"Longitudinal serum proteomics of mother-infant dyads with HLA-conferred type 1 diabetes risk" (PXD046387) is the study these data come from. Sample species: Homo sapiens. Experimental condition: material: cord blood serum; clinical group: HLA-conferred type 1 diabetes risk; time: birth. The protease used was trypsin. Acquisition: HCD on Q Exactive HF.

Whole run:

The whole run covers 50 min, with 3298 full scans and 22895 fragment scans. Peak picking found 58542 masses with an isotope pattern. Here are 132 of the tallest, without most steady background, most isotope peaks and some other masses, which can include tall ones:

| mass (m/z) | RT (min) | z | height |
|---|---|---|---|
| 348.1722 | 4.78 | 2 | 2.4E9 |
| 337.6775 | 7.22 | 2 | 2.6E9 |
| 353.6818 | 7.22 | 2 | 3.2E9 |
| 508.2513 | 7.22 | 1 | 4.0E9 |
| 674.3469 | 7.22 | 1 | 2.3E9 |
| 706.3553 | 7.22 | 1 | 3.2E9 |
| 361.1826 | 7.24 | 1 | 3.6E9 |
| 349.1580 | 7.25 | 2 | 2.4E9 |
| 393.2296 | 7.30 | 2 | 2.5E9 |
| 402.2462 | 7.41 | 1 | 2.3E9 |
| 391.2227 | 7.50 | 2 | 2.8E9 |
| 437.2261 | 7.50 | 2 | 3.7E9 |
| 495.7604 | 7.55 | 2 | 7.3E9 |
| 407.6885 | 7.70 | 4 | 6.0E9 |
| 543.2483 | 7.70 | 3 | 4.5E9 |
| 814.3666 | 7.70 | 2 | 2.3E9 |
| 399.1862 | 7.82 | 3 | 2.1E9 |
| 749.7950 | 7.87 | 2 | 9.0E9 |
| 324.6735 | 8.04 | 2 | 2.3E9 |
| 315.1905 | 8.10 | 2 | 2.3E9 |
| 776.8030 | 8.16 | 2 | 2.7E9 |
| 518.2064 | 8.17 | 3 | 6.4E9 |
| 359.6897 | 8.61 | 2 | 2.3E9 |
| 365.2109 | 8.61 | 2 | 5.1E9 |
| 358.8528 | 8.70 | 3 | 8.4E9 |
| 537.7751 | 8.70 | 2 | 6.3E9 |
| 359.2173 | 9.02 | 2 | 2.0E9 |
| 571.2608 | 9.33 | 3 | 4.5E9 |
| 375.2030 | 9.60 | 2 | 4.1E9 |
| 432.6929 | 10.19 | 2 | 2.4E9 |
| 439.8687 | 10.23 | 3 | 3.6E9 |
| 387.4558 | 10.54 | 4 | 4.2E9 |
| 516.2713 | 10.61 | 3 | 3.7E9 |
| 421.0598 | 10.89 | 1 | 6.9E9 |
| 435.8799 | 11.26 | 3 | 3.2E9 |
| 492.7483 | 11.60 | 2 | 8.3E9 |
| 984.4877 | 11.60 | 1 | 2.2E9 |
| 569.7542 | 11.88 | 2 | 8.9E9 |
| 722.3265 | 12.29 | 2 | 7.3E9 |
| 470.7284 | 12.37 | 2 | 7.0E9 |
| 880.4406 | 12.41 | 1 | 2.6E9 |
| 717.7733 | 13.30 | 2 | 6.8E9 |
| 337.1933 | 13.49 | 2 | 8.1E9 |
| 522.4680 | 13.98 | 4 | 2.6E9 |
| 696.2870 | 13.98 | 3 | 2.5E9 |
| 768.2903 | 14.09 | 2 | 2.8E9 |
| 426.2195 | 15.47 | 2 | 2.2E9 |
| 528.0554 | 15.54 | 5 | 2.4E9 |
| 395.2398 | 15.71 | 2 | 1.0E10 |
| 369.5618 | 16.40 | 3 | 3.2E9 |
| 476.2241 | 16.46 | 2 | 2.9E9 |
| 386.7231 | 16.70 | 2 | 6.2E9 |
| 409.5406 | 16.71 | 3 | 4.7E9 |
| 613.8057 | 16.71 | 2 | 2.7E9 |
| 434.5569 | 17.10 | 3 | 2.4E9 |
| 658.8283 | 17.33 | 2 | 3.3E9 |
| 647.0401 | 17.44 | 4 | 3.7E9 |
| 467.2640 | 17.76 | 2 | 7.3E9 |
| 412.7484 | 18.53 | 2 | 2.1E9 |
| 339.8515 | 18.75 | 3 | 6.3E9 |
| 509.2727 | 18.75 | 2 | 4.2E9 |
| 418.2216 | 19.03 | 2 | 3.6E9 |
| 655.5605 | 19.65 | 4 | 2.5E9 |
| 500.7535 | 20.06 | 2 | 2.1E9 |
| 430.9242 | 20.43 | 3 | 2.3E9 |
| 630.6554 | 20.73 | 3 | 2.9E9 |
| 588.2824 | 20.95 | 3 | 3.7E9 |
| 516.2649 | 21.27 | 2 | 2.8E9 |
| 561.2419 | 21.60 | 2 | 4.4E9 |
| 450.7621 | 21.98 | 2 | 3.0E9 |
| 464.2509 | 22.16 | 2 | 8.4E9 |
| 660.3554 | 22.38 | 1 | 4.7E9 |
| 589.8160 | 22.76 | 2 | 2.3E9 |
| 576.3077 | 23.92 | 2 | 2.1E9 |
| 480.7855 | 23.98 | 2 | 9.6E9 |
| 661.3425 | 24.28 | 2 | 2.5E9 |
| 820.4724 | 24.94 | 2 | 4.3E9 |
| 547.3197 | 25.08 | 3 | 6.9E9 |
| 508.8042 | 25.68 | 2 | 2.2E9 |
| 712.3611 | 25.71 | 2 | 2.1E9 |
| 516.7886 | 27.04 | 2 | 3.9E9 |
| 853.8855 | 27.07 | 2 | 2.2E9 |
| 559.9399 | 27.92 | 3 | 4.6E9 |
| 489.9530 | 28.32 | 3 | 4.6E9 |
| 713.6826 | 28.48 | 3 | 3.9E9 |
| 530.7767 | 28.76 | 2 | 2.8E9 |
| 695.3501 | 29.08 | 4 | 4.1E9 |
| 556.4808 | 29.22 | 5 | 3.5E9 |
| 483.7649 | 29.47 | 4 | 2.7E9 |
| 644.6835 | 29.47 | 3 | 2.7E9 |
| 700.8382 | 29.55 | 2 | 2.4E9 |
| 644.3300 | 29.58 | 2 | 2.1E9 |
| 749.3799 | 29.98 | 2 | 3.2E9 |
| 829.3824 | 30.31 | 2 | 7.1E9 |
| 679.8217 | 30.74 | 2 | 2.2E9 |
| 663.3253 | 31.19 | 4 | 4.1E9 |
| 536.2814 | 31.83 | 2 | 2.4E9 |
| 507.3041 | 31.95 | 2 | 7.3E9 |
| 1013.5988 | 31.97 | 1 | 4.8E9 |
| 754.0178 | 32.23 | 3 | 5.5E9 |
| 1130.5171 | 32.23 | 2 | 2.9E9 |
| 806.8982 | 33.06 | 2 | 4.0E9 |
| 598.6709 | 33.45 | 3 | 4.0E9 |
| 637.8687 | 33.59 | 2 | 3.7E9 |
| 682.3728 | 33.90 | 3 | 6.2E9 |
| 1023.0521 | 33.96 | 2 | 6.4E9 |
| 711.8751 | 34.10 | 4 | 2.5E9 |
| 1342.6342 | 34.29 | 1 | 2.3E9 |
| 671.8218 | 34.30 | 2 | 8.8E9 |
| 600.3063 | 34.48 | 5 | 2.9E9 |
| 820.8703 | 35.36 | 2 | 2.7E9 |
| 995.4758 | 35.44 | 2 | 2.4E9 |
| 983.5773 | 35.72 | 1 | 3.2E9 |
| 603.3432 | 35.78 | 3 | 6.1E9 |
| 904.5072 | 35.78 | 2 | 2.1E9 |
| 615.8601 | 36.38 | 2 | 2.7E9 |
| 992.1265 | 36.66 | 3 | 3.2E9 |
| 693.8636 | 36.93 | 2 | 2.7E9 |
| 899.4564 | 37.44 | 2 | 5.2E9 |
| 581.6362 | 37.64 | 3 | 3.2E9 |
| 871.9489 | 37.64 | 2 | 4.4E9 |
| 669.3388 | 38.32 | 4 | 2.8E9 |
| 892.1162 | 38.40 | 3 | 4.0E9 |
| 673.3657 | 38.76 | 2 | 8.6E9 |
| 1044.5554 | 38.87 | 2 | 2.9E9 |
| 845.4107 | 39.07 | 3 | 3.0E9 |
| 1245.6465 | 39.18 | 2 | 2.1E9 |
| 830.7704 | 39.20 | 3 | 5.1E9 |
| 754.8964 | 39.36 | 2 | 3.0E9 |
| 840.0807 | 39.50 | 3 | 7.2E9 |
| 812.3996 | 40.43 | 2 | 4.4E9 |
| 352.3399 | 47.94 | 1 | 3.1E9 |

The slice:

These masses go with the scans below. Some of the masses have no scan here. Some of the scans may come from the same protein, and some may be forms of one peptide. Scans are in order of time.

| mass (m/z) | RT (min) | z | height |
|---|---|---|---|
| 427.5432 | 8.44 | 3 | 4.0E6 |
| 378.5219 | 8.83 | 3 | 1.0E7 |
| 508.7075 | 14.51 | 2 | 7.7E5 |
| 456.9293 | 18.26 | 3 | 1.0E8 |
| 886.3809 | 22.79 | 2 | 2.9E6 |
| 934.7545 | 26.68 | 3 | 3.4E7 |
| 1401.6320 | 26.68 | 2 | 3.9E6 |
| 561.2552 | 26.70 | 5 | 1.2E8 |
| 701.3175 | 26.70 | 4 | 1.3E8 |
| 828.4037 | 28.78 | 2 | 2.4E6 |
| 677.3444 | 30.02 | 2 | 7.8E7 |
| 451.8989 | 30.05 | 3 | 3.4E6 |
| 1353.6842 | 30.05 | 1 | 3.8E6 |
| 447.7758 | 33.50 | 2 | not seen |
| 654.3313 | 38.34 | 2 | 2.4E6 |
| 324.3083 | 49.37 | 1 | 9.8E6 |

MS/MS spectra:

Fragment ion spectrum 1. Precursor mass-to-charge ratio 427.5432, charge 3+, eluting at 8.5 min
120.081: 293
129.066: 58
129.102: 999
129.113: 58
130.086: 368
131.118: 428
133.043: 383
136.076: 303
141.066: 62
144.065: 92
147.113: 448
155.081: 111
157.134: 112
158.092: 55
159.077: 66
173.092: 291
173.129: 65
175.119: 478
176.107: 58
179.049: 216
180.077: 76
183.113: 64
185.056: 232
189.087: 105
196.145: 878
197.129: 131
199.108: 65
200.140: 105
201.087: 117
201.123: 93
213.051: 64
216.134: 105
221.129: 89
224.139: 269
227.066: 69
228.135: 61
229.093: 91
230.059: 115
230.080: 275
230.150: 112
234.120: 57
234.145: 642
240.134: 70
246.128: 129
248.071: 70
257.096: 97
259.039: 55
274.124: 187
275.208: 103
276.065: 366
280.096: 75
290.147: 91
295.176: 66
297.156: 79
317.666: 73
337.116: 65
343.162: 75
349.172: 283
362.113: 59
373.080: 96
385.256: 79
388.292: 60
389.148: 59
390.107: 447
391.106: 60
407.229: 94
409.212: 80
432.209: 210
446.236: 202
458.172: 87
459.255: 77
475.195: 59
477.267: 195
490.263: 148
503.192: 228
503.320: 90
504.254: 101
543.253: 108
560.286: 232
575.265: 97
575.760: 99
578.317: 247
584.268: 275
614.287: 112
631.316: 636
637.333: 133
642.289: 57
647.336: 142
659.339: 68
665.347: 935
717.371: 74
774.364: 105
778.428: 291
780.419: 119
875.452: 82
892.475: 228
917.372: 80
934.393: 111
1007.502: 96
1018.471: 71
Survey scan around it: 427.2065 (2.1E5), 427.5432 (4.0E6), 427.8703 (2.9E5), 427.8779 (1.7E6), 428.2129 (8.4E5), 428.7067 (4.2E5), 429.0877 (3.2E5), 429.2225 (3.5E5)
Peptide call: LC[Carbamidomethyl]DNLSTKN[Deamidated]SK, 99%
From: Vitamin D-binding protein (GC, P02774)
Fragment annotation: 129.102 y1-H2O, 665.347 y6, 234.145 y2, 147.113 y1, 390.107 C[Carbamidomethyl]DN internal, 133.043 immonium C(cam), 130.086 y1-NH3, 778.428 y7, 349.172 y3, 584.268 y10++, 578.317 y5, 503.192 b4, 892.475 y8, 432.209 STKN[Deamidated] internal, 477.267 y4, 274.124 b2, 647.336 y6-H2O, 246.128 a2, 216.134 y2-H2O, 504.254 y9++, 575.760 y10-NH3++, 575.265 y10-H2O++, 1007.502 y9, 875.452 y8-NH3, 459.255 y4-H2O, 343.162 DNL internal, 389.148 b3, 475.195 a4

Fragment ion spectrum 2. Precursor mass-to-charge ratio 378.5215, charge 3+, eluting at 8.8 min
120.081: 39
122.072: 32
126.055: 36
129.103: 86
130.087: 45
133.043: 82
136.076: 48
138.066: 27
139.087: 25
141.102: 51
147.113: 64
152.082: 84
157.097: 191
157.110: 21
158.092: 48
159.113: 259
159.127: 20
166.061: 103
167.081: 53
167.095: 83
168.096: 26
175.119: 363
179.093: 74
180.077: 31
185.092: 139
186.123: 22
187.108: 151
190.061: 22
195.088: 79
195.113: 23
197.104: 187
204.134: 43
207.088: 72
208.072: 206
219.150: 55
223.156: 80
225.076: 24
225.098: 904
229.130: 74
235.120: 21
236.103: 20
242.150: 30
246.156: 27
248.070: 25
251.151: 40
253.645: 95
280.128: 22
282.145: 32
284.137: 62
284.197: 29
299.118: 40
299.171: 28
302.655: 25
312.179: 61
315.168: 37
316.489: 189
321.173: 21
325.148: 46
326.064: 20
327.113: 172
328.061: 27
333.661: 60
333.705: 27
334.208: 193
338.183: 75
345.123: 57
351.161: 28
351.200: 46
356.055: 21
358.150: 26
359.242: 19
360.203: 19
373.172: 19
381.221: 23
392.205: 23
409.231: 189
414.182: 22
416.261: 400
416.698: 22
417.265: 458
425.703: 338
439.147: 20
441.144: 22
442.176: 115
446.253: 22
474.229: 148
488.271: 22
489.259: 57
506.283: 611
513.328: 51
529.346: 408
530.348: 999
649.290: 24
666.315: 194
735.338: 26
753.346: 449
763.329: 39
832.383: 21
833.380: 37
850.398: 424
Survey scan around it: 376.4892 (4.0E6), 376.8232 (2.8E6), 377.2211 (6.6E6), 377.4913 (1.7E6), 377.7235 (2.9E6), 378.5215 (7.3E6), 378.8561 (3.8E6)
Peptide call: VSPPSC[Carbamidomethyl]PPHR, 99%
From: von Willebrand factor (VWF, P04275)
Fragment annotation: 506.283 y4, 753.346 y6, 850.398 y7, 175.119 y1, 425.703 y7++, 159.113 a2, 666.315 y5, 316.489 y8+++, 409.231 y3, 327.113 PSC[Carbamidomethyl]-H2O internal, 187.108 b2, 474.229 y8++, 442.176 PPSC[Carbamidomethyl] internal, 253.645 y4++, 133.043 immonium C(cam), 284.137 y7+++, 312.179 y2, 333.661 y5++, 345.123 PSC[Carbamidomethyl] internal, 489.259 y4-NH3, 158.092 y1-NH3, 325.148 y5-NH3++, 833.380 y7-NH3, 282.145 SPP internal, 735.338 y6-H2O, 649.290 y5-NH3, 392.205 y3-NH3, 488.271 y4-H2O, 416.698 y7-H2O++, 157.110 y1-H2O, 832.383 y7-H2O

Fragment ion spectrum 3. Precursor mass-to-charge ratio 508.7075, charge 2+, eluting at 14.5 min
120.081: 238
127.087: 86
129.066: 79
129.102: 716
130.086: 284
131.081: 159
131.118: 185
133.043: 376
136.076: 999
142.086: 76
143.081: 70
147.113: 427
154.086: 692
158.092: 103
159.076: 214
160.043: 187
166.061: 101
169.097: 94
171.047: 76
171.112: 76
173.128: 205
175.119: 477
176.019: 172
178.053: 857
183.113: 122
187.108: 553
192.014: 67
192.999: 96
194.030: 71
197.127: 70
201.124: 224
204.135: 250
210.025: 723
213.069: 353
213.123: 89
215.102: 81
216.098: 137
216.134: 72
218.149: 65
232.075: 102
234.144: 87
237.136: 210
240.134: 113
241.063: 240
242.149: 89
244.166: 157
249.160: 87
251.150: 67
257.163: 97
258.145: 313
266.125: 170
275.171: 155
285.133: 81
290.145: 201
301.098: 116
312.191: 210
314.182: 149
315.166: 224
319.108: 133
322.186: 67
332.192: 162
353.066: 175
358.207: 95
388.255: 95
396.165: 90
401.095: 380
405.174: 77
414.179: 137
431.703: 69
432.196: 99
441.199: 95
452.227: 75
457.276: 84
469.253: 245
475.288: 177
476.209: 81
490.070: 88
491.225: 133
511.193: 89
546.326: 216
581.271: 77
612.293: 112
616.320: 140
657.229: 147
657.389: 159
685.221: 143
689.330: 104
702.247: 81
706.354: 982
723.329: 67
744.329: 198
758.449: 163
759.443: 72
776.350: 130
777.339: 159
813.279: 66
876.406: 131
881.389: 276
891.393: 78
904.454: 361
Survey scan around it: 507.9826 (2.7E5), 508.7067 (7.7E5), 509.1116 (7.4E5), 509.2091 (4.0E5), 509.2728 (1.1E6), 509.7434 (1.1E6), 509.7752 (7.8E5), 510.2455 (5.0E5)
Peptide call: C[Pyro-carbamidomethyl]PC[Carbamidomethyl]FHQGK, 75%
From: von Willebrand factor (VWF, P04275), if the peptide is right
Fragment annotation: 129.102 y1-H2O, 187.108 y2-NH3, 147.113 y1, 401.095 b3, 133.043 immonium C(cam), 213.069 a2, 130.086 y1-NH3, 204.135 y2, 469.253 y4, 241.063 b2, 120.081 immonium F, 315.166 y3-NH3, 332.192 y3, 314.182 y3-H2O, 657.229 a5, 685.221 b5, 616.320 y5, 776.350 y6, 452.227 y4-NH3, 813.279 b6

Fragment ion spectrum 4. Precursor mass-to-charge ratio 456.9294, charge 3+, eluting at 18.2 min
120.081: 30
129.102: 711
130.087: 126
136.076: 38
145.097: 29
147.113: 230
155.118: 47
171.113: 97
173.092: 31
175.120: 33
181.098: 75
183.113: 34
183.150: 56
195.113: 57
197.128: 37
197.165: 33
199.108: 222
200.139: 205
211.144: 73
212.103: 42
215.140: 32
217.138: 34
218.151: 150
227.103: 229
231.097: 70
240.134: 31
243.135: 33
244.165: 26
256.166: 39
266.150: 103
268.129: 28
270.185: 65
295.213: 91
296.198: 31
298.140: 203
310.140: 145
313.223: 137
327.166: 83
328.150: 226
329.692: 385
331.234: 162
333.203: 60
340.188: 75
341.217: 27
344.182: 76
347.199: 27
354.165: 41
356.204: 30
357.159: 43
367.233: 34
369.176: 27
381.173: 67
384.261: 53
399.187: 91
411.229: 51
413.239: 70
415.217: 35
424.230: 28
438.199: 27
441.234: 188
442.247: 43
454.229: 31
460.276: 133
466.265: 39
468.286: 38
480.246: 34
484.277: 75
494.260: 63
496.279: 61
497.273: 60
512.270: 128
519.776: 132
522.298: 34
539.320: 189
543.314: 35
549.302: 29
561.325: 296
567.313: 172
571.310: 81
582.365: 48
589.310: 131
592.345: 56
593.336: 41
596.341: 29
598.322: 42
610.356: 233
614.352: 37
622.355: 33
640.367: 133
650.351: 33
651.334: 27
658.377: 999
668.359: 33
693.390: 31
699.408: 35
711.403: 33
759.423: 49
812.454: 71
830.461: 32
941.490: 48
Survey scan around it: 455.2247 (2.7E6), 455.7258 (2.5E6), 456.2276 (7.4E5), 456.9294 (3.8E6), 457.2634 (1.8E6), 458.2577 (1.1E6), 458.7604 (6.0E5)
Peptide call: no peptide assigned

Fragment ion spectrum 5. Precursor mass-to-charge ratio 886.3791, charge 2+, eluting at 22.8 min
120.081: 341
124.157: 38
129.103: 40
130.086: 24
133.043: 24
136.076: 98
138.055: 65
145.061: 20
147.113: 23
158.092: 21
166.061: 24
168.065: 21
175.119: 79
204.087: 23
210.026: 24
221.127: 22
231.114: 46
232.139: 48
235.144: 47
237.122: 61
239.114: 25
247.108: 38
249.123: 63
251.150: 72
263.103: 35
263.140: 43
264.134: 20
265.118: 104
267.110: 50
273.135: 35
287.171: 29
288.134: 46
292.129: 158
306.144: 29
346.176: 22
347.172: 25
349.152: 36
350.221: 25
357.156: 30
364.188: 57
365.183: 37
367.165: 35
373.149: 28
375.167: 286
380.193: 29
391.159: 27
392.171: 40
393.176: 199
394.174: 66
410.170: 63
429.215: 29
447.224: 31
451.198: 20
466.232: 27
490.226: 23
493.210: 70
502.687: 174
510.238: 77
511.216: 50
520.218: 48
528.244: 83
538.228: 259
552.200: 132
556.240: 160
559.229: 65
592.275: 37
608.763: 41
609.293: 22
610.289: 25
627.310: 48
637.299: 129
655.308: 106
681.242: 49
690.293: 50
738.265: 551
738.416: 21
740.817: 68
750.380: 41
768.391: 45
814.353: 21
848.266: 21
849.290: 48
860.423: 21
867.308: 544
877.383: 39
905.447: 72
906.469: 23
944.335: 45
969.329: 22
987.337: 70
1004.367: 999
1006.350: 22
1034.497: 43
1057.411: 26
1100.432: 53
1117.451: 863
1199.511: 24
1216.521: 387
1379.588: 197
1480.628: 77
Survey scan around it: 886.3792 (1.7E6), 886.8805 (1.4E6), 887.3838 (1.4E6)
Peptide call: SGFTYVLHEGEC[Carbamidomethyl]C[Carbamidomethyl]GR, 99%
From: von Willebrand factor (VWF, P04275)
Fragment annotation: 1004.367 y8, 1117.451 y9, 738.265 y6, 867.308 y7, 1216.521 y10, 120.081 immonium F, 375.167 b4-H2O, 538.228 b5-H2O, 393.176 b4, 1379.588 y11, 502.687 y8++, 556.240 b5, 292.129 b3, 552.200 y4, 637.299 b6-H2O, 655.308 b6, 265.118 TY internal, 136.076 immonium Y, 528.244 a5, 175.119 y1, 1480.628 y12, 251.150 LH internal, 905.447 b8, 987.337 y8-NH3, 740.817 y12++, 559.229 y9++, 249.123 FT internal, 237.122 TY-CO internal, 364.188 TYV internal, 1100.432 y9-NH3, 690.293 y11++, 267.110 HE internal, 681.242 y5, 849.290 y7-H2O, 627.310 a6, 232.139 y2, 235.144 YV-CO internal, 231.114 FT-H2O internal, 288.134 GFT-H2O internal, 768.391 b7, 1034.497 b9, 263.140 YV internal, 750.380 b7-H2O, 608.763 y10++, 392.171 y3, 247.108 TY-H2O internal, 365.183 a4, 306.144 GFT internal, 380.193 LHE internal, 239.114 HE-CO internal, 350.221 VLH internal, 133.043 immonium C(cam), 221.127 FT-CO internal, 346.176 TYV-H2O internal, 814.353 y13++, 158.092 y1-NH3, 145.061 b2, 264.134 a3

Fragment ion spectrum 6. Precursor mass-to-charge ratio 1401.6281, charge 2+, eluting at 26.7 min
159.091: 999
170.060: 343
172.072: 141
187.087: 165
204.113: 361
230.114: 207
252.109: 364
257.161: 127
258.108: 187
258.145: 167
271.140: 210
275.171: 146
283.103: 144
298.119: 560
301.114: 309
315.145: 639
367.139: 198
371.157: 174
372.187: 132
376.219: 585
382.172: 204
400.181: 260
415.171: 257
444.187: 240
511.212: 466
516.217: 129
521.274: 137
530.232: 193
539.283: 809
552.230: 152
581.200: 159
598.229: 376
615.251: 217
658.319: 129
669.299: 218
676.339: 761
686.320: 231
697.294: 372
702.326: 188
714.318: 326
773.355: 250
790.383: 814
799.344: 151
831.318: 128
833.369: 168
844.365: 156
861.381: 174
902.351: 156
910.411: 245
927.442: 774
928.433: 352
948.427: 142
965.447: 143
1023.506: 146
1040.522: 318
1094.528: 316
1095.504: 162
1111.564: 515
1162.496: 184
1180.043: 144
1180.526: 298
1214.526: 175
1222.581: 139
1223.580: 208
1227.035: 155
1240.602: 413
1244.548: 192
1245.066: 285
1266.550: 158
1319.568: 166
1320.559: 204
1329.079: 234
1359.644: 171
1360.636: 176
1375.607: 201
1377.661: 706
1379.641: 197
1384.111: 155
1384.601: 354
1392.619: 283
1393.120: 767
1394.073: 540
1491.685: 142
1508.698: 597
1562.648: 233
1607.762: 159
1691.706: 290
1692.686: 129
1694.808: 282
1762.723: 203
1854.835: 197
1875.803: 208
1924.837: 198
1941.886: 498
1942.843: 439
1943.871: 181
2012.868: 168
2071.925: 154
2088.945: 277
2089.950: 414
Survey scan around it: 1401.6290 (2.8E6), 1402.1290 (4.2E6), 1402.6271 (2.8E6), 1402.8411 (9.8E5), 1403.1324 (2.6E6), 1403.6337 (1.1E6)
Peptide call: WQEGNVFSC[Carbamidomethyl]SVMHEALHNHYTQK, 99%
From: Immunoglobulin heavy constant gamma 4 (IGHG4, P01861)
Fragment annotation: 159.091 immonium W, 790.383 y6, 539.283 y4, 927.442 y7, 1393.120 prec-NH3++, 676.339 y5, 1377.661 y11, 315.145 b2, 1508.698 y12, 376.219 y3, 298.119 b2-NH3, 1111.564 y9, 1941.886 y16, 2089.950 y17 M+1, 1240.602 y10, 598.229 b5-NH3, 697.294 b6-NH3, 252.109 HN internal, 714.318 b6, 1040.522 y8, 301.114 EGN internal, 1691.706 b14, 1392.619 prec-H2O++, 1694.808 y14, 2088.945 y17, 400.181 EGNV internal, 415.171 NHY internal, 773.355 y6-NH3, 910.411 y7-NH3, 444.187 b3, 1562.648 b13, 686.320 a6, 615.251 b5, 271.140 GNV internal, 1223.580 y10-NH3, 1875.803 b16, 230.114 TQ internal, 1762.723 b15, 1924.837 y16-NH3, 1854.835 y15, 530.232 HYTQ internal, 1244.548 y21++, 258.108 QE internal, 1360.636 y11-NH3, 861.381 b7, 1359.644 y11-H2O, 2012.868 b17, 258.145 y2-NH3, 1319.568 b22-H2O++, 1607.762 y13, 844.365 b7-NH3, 2071.925 y17-NH3, 552.230 HNHY internal, 1023.506 y8-NH3, 275.171 y2, 283.103 EGN-H2O internal, 1180.043 y20++, 948.427 b8, 1491.685 y12-NH3, 172.072 GN internal, 1222.581 y10-H2O, 521.274 y4-H2O, 516.217 NHYT internal, 257.161 y2-H2O

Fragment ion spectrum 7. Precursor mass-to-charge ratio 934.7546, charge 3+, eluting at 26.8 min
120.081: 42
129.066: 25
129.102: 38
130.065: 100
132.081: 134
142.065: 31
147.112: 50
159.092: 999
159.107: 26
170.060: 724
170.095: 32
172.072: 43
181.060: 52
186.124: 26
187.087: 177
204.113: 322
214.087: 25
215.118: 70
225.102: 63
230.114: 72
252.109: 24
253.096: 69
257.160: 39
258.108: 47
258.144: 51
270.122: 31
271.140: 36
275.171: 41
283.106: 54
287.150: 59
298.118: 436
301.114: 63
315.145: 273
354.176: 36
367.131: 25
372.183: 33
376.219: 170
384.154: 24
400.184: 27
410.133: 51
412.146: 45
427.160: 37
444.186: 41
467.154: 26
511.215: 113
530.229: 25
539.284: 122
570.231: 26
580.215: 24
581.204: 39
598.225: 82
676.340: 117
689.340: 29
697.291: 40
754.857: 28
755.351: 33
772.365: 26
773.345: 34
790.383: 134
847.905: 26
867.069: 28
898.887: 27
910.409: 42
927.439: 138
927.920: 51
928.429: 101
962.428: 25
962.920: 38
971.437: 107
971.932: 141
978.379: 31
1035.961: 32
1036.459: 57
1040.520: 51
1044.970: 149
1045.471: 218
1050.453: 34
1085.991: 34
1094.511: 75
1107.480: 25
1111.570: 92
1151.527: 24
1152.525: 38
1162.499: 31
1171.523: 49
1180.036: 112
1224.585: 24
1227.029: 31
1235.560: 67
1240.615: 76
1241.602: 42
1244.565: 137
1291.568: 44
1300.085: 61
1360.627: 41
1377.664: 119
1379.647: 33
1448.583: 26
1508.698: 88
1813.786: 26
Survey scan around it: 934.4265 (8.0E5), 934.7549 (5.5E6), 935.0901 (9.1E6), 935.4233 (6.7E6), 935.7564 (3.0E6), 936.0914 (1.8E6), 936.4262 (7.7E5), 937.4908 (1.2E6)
The same neutral mass as scan 6, at another charge and at about the same time. Shared peaks include scan 6's y7, y8, y9, y10, y11, y12, y20++ and y21++.
Peptide call: WQEGNVFSC[Carbamidomethyl]SVMHEALHNHYTQK, 99%
From: Immunoglobulin heavy constant gamma 4 (IGHG4, P01861)
Fragment annotation: 159.092 immonium W, 298.118 b2-NH3, 315.145 b2, 1045.471 y17++ M+1, 376.219 y3, 1044.970 y17++, 971.932 y16++ M+1, 927.439 y7, 1244.565 y21++, 790.383 y6, 539.284 y4, 1377.664 y11, 676.340 y5, 1180.036 y20++, 971.437 y16++, 928.429 y15++ M+1, 1111.570 y9, 1508.698 y12, 598.225 b5-NH3, 1240.615 y10, 1094.511 y18++, 230.114 TQ internal, 1235.560 y21-H2O++, 301.114 EGN internal, 1300.085 y22-NH3++, 287.150 a2, 1036.459 y17-NH3++, 283.106 EGN-H2O internal, 927.920 y15++, 1040.520 y8, 258.144 y2-NH3, 147.112 y1, 1171.523 y20-NH3++, 258.108 QE internal, 172.072 GN internal, 910.409 y7-NH3, 120.081 immonium F, 444.186 b3, 275.171 y2, 1360.627 y11-NH3, 697.291 b6-NH3, 257.160 y2-H2O, 129.102 y1-H2O, 962.920 y16-NH3++, 427.160 b3-NH3, 271.140 GNV internal, 1085.991 y18-NH3++, 1035.961 y17-H2O++, 689.340 y11++, 754.857 y12++, 400.184 EGNV internal, 847.905 y14++, 772.365 y6-H2O, 962.428 y16-H2O++, 1151.527 y19++, 252.109 HN internal

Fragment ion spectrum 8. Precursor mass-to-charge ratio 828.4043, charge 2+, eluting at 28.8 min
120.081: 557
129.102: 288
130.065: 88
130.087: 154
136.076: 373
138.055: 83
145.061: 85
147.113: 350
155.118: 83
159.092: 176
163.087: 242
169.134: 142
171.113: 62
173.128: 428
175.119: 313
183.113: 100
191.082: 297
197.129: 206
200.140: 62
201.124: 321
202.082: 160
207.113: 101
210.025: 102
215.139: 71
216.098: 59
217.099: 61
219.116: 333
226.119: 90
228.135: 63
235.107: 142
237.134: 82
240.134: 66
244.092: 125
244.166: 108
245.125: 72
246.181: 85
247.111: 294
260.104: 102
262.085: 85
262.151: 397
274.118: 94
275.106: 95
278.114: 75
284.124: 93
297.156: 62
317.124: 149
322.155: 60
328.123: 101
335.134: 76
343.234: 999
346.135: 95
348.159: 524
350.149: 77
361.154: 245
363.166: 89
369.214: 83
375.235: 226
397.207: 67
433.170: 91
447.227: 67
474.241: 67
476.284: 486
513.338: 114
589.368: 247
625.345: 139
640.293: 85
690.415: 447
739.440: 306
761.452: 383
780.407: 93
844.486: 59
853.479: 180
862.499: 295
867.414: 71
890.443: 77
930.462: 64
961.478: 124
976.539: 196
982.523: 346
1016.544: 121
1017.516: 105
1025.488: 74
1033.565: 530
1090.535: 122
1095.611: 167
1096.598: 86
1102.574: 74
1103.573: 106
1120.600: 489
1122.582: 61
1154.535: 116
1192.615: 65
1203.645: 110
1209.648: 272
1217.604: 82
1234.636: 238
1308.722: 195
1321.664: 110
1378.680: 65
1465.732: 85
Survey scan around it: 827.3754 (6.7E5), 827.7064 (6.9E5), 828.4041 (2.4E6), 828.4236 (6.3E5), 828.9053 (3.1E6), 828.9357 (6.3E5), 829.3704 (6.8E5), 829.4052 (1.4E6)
Peptide call: [Carbamyl]-FSGSNSGNTATLTISR, 85%
From: Immunoglobulin lambda variable 3-21 (IGLV3-21, P80748) (or a close relative)
Fragment annotation: 120.081 immonium F, 1033.565 y10, 1120.600 y11, 476.284 y4, 690.415 y6, 262.151 y2, 761.452 y7, 175.119 y1, 191.082 b1, 862.499 y8, 589.368 y5, 163.087 a1, 1234.636 y12, 375.235 y3, 976.539 y9, 317.124 b3-H2O, 1016.544 y10-NH3, 1321.664 y13, 1103.573 y11-NH3, 260.104 b2-H2O, 346.135 SGSN internal, 1465.732 y15, 1217.604 y12-NH3, 335.134 b3, 278.114 b2, 245.125 y2-NH3, 1378.680 y14, 844.486 y8-H2O

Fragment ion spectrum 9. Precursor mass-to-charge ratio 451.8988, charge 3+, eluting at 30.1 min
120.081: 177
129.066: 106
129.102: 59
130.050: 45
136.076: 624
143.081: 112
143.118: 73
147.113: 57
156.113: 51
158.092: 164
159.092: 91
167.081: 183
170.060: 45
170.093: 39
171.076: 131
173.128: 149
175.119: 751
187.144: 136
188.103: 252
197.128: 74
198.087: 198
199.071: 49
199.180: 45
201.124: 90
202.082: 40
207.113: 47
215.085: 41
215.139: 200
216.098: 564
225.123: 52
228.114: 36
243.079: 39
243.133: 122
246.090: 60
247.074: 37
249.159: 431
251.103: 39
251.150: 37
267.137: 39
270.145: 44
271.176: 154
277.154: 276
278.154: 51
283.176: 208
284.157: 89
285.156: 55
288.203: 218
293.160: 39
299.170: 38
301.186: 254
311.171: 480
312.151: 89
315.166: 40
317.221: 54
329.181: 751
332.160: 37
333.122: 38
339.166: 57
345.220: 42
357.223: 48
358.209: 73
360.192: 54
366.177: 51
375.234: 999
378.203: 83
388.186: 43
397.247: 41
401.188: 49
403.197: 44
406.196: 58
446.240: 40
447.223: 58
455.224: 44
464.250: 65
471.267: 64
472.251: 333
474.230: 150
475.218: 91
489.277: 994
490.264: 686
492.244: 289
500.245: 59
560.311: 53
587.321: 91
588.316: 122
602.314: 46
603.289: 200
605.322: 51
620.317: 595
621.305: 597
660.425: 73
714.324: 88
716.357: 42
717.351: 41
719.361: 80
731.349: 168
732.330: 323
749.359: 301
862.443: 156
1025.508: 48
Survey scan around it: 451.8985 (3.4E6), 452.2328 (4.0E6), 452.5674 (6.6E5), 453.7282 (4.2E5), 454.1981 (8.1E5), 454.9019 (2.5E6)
Peptide call: NTLYLQ[Deamidated]MNSLR, 90%; else NTLYLQMN[Deamidated]SLR, 10%
The site of the modification is ambiguous.
From: Immunoglobulin heavy variable 3-33 (IGHV3-33, P01772) (or a close relative)
Fragment annotation, assuming the first: 375.234 y3, 489.277 y4, 175.119 y1, 329.181 b3, 136.076 immonium Y, 620.317 y5, 216.098 b2, 311.171 b3-H2O, 249.159 LY-CO internal, 472.251 y4-NH3, 732.330 y6-NH3, 749.359 y6, 492.244 b4, 277.154 LY internal, 301.186 a3, 188.103 a2, 288.203 y2, 215.139 TL internal, 603.289 y5-NH3, 198.087 b2-H2O, 731.349 y6-H2O, 158.092 y1-NH3, 862.443 y7, 271.176 y2-NH3, 474.230 b4-H2O, 173.128 SL-CO internal, 187.144 TL-CO internal, 243.133 LQ[Deamidated] internal, 475.218 b4-NH3, 587.321 b5-H2O, 201.124 SL internal, 378.203 TLY internal, 197.128 TL-H2O internal, 358.209 y3-NH3, 464.250 a4, 471.267 y4-H2O, 246.090 MN internal, 406.196 YLQ[Deamidated] internal, 360.192 TLY-H2O internal, 366.177 y6-H2O++, 605.322 b5, 199.071 b2-NH3, 357.223 y3-H2O, 1025.508 y8, 716.357 b6-H2O, 717.351 b6-NH3, 315.166 NSL internal, 202.082 NS internal, 333.122 MNS internal

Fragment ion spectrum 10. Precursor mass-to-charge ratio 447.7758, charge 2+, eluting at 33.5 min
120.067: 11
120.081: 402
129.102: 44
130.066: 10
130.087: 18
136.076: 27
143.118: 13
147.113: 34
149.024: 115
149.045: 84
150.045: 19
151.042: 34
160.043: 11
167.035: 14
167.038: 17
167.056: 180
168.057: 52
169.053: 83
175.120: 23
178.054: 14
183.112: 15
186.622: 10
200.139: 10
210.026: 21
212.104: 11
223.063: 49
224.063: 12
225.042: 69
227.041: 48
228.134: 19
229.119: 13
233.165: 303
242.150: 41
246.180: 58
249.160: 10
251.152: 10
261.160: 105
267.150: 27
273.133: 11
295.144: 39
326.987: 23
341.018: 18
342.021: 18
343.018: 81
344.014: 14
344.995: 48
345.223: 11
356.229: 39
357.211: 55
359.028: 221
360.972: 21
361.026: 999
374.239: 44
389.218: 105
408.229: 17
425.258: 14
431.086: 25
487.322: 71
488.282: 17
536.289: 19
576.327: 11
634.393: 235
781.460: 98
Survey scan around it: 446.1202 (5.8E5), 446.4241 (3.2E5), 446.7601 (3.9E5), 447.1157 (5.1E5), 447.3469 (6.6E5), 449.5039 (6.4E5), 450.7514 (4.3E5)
Peptide call: LFFLQVK, 95%
From: Moesin (MSN, P26038) (or a close relative)
Fragment annotation: 120.081 immonium F, 233.165 a2, 634.393 y5, 389.218 FLQ internal, 261.160 b2, 781.460 y6, 487.322 y4, 246.180 y2, 357.211 y3-NH3, 374.239 y3, 129.102 y1-H2O, 356.229 y3-H2O, 147.113 y1, 536.289 FFLQ internal, 130.087 y1-NH3, 408.229 b3

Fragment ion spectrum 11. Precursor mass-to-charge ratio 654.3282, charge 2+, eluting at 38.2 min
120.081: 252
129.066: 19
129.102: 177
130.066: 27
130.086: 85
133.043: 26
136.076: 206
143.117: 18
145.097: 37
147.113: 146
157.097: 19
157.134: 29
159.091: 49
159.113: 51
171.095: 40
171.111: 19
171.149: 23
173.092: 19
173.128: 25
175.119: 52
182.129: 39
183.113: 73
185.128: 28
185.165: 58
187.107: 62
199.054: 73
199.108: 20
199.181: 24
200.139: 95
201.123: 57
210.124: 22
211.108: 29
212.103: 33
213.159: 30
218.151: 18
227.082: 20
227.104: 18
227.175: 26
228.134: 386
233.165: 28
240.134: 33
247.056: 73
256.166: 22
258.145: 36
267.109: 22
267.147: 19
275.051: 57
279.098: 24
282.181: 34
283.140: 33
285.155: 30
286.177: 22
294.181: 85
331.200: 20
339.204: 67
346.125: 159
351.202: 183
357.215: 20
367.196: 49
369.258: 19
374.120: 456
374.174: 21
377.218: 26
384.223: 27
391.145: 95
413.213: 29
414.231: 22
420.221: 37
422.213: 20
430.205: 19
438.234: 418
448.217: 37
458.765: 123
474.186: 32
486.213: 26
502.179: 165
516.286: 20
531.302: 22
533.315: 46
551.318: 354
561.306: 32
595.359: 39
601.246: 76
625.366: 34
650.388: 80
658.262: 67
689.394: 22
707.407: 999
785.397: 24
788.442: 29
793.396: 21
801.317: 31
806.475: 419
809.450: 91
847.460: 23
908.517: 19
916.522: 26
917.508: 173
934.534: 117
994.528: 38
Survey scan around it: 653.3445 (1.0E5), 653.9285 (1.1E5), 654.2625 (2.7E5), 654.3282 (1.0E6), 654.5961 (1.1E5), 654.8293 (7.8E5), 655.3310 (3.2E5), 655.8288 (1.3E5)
Peptide call: C[Pyro-carbamidomethyl]MVQVGVISGFK, 75%
From: von Willebrand factor (VWF, P04275), if the peptide is right
Fragment annotation: 707.407 y7, 374.120 b3, 806.475 y8, 438.234 y4, 228.134 VQ internal, 551.318 y5, 120.081 immonium F, 351.202 y3, 129.102 y1-H2O, 917.508 y9-NH3, 502.179 b4, 346.125 a3, 147.113 y1, 458.765 y9-H2O++, 934.534 y9, 200.139 VQ-CO internal, 294.181 y2, 130.086 y1-NH3, 650.388 y6, 601.246 b5, 247.056 a2, 183.113 IS-H2O internal, 658.262 b6, 185.165 VI-CO internal, 275.051 b2, 201.123 IS internal, 420.221 y4-H2O, 258.145 ISG internal, 240.134 ISG-H2O internal, 474.186 a4, 213.159 VI internal, 285.155 QVG internal, 384.223 VQVG internal, 916.522 y9-H2O, 173.128 IS-CO internal, 689.394 y7-H2O, 256.166 VGV internal, 357.215 GVIS internal, 157.097 VG internal

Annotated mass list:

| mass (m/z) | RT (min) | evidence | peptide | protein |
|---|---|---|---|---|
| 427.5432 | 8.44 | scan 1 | LC[Carbamidomethyl]DNLSTKN[Deamidated]SK | GC |
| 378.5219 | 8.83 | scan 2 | VSPPSC[Carbamidomethyl]PPHR | VWF |
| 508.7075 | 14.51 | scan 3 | C[Pyro-carbamidomethyl]PC[Carbamidomethyl]FHQGK (uncertain) | VWF, if the peptide is right |
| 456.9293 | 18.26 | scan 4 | unlabelled | - |
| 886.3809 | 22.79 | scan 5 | SGFTYVLHEGEC[Carbamidomethyl]C[Carbamidomethyl]GR | VWF |
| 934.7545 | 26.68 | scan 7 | WQEGNVFSC[Carbamidomethyl]SVMHEALHNHYTQK | IGHG4 |
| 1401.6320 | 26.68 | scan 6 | WQEGNVFSC[Carbamidomethyl]SVMHEALHNHYTQK | IGHG4 |
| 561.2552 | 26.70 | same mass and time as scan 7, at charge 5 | WQEGNVFSC[Carbamidomethyl]SVMHEALHNHYTQK | IGHG4 |
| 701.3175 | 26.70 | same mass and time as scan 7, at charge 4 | WQEGNVFSC[Carbamidomethyl]SVMHEALHNHYTQK | IGHG4 |
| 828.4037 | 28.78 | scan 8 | [Carbamyl]-FSGSNSGNTATLTISR | IGLV3-21 (or a close relative) |
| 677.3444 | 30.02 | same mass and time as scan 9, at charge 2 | NTLYLQ[Deamidated]MNSLR (site uncertain) | IGHV3-33 (or a close relative) |
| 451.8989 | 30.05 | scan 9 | NTLYLQ[Deamidated]MNSLR (site uncertain) | IGHV3-33 (or a close relative) |
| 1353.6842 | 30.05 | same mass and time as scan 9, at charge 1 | NTLYLQ[Deamidated]MNSLR (site uncertain) | IGHV3-33 (or a close relative) |
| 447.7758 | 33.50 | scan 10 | LFFLQVK | MSN (or a close relative) |
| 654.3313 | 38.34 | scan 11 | C[Pyro-carbamidomethyl]MVQVGVISGFK (uncertain) | VWF, if the peptide is right |
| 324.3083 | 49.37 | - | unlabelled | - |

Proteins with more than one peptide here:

- Scans 2 and 5: 2 peptides of von Willebrand factor (VWF, P04275). These scans cover residues 2370-2379 and 2479-2493 of its 2813 residues. Scans 3 and 11 may belong here too.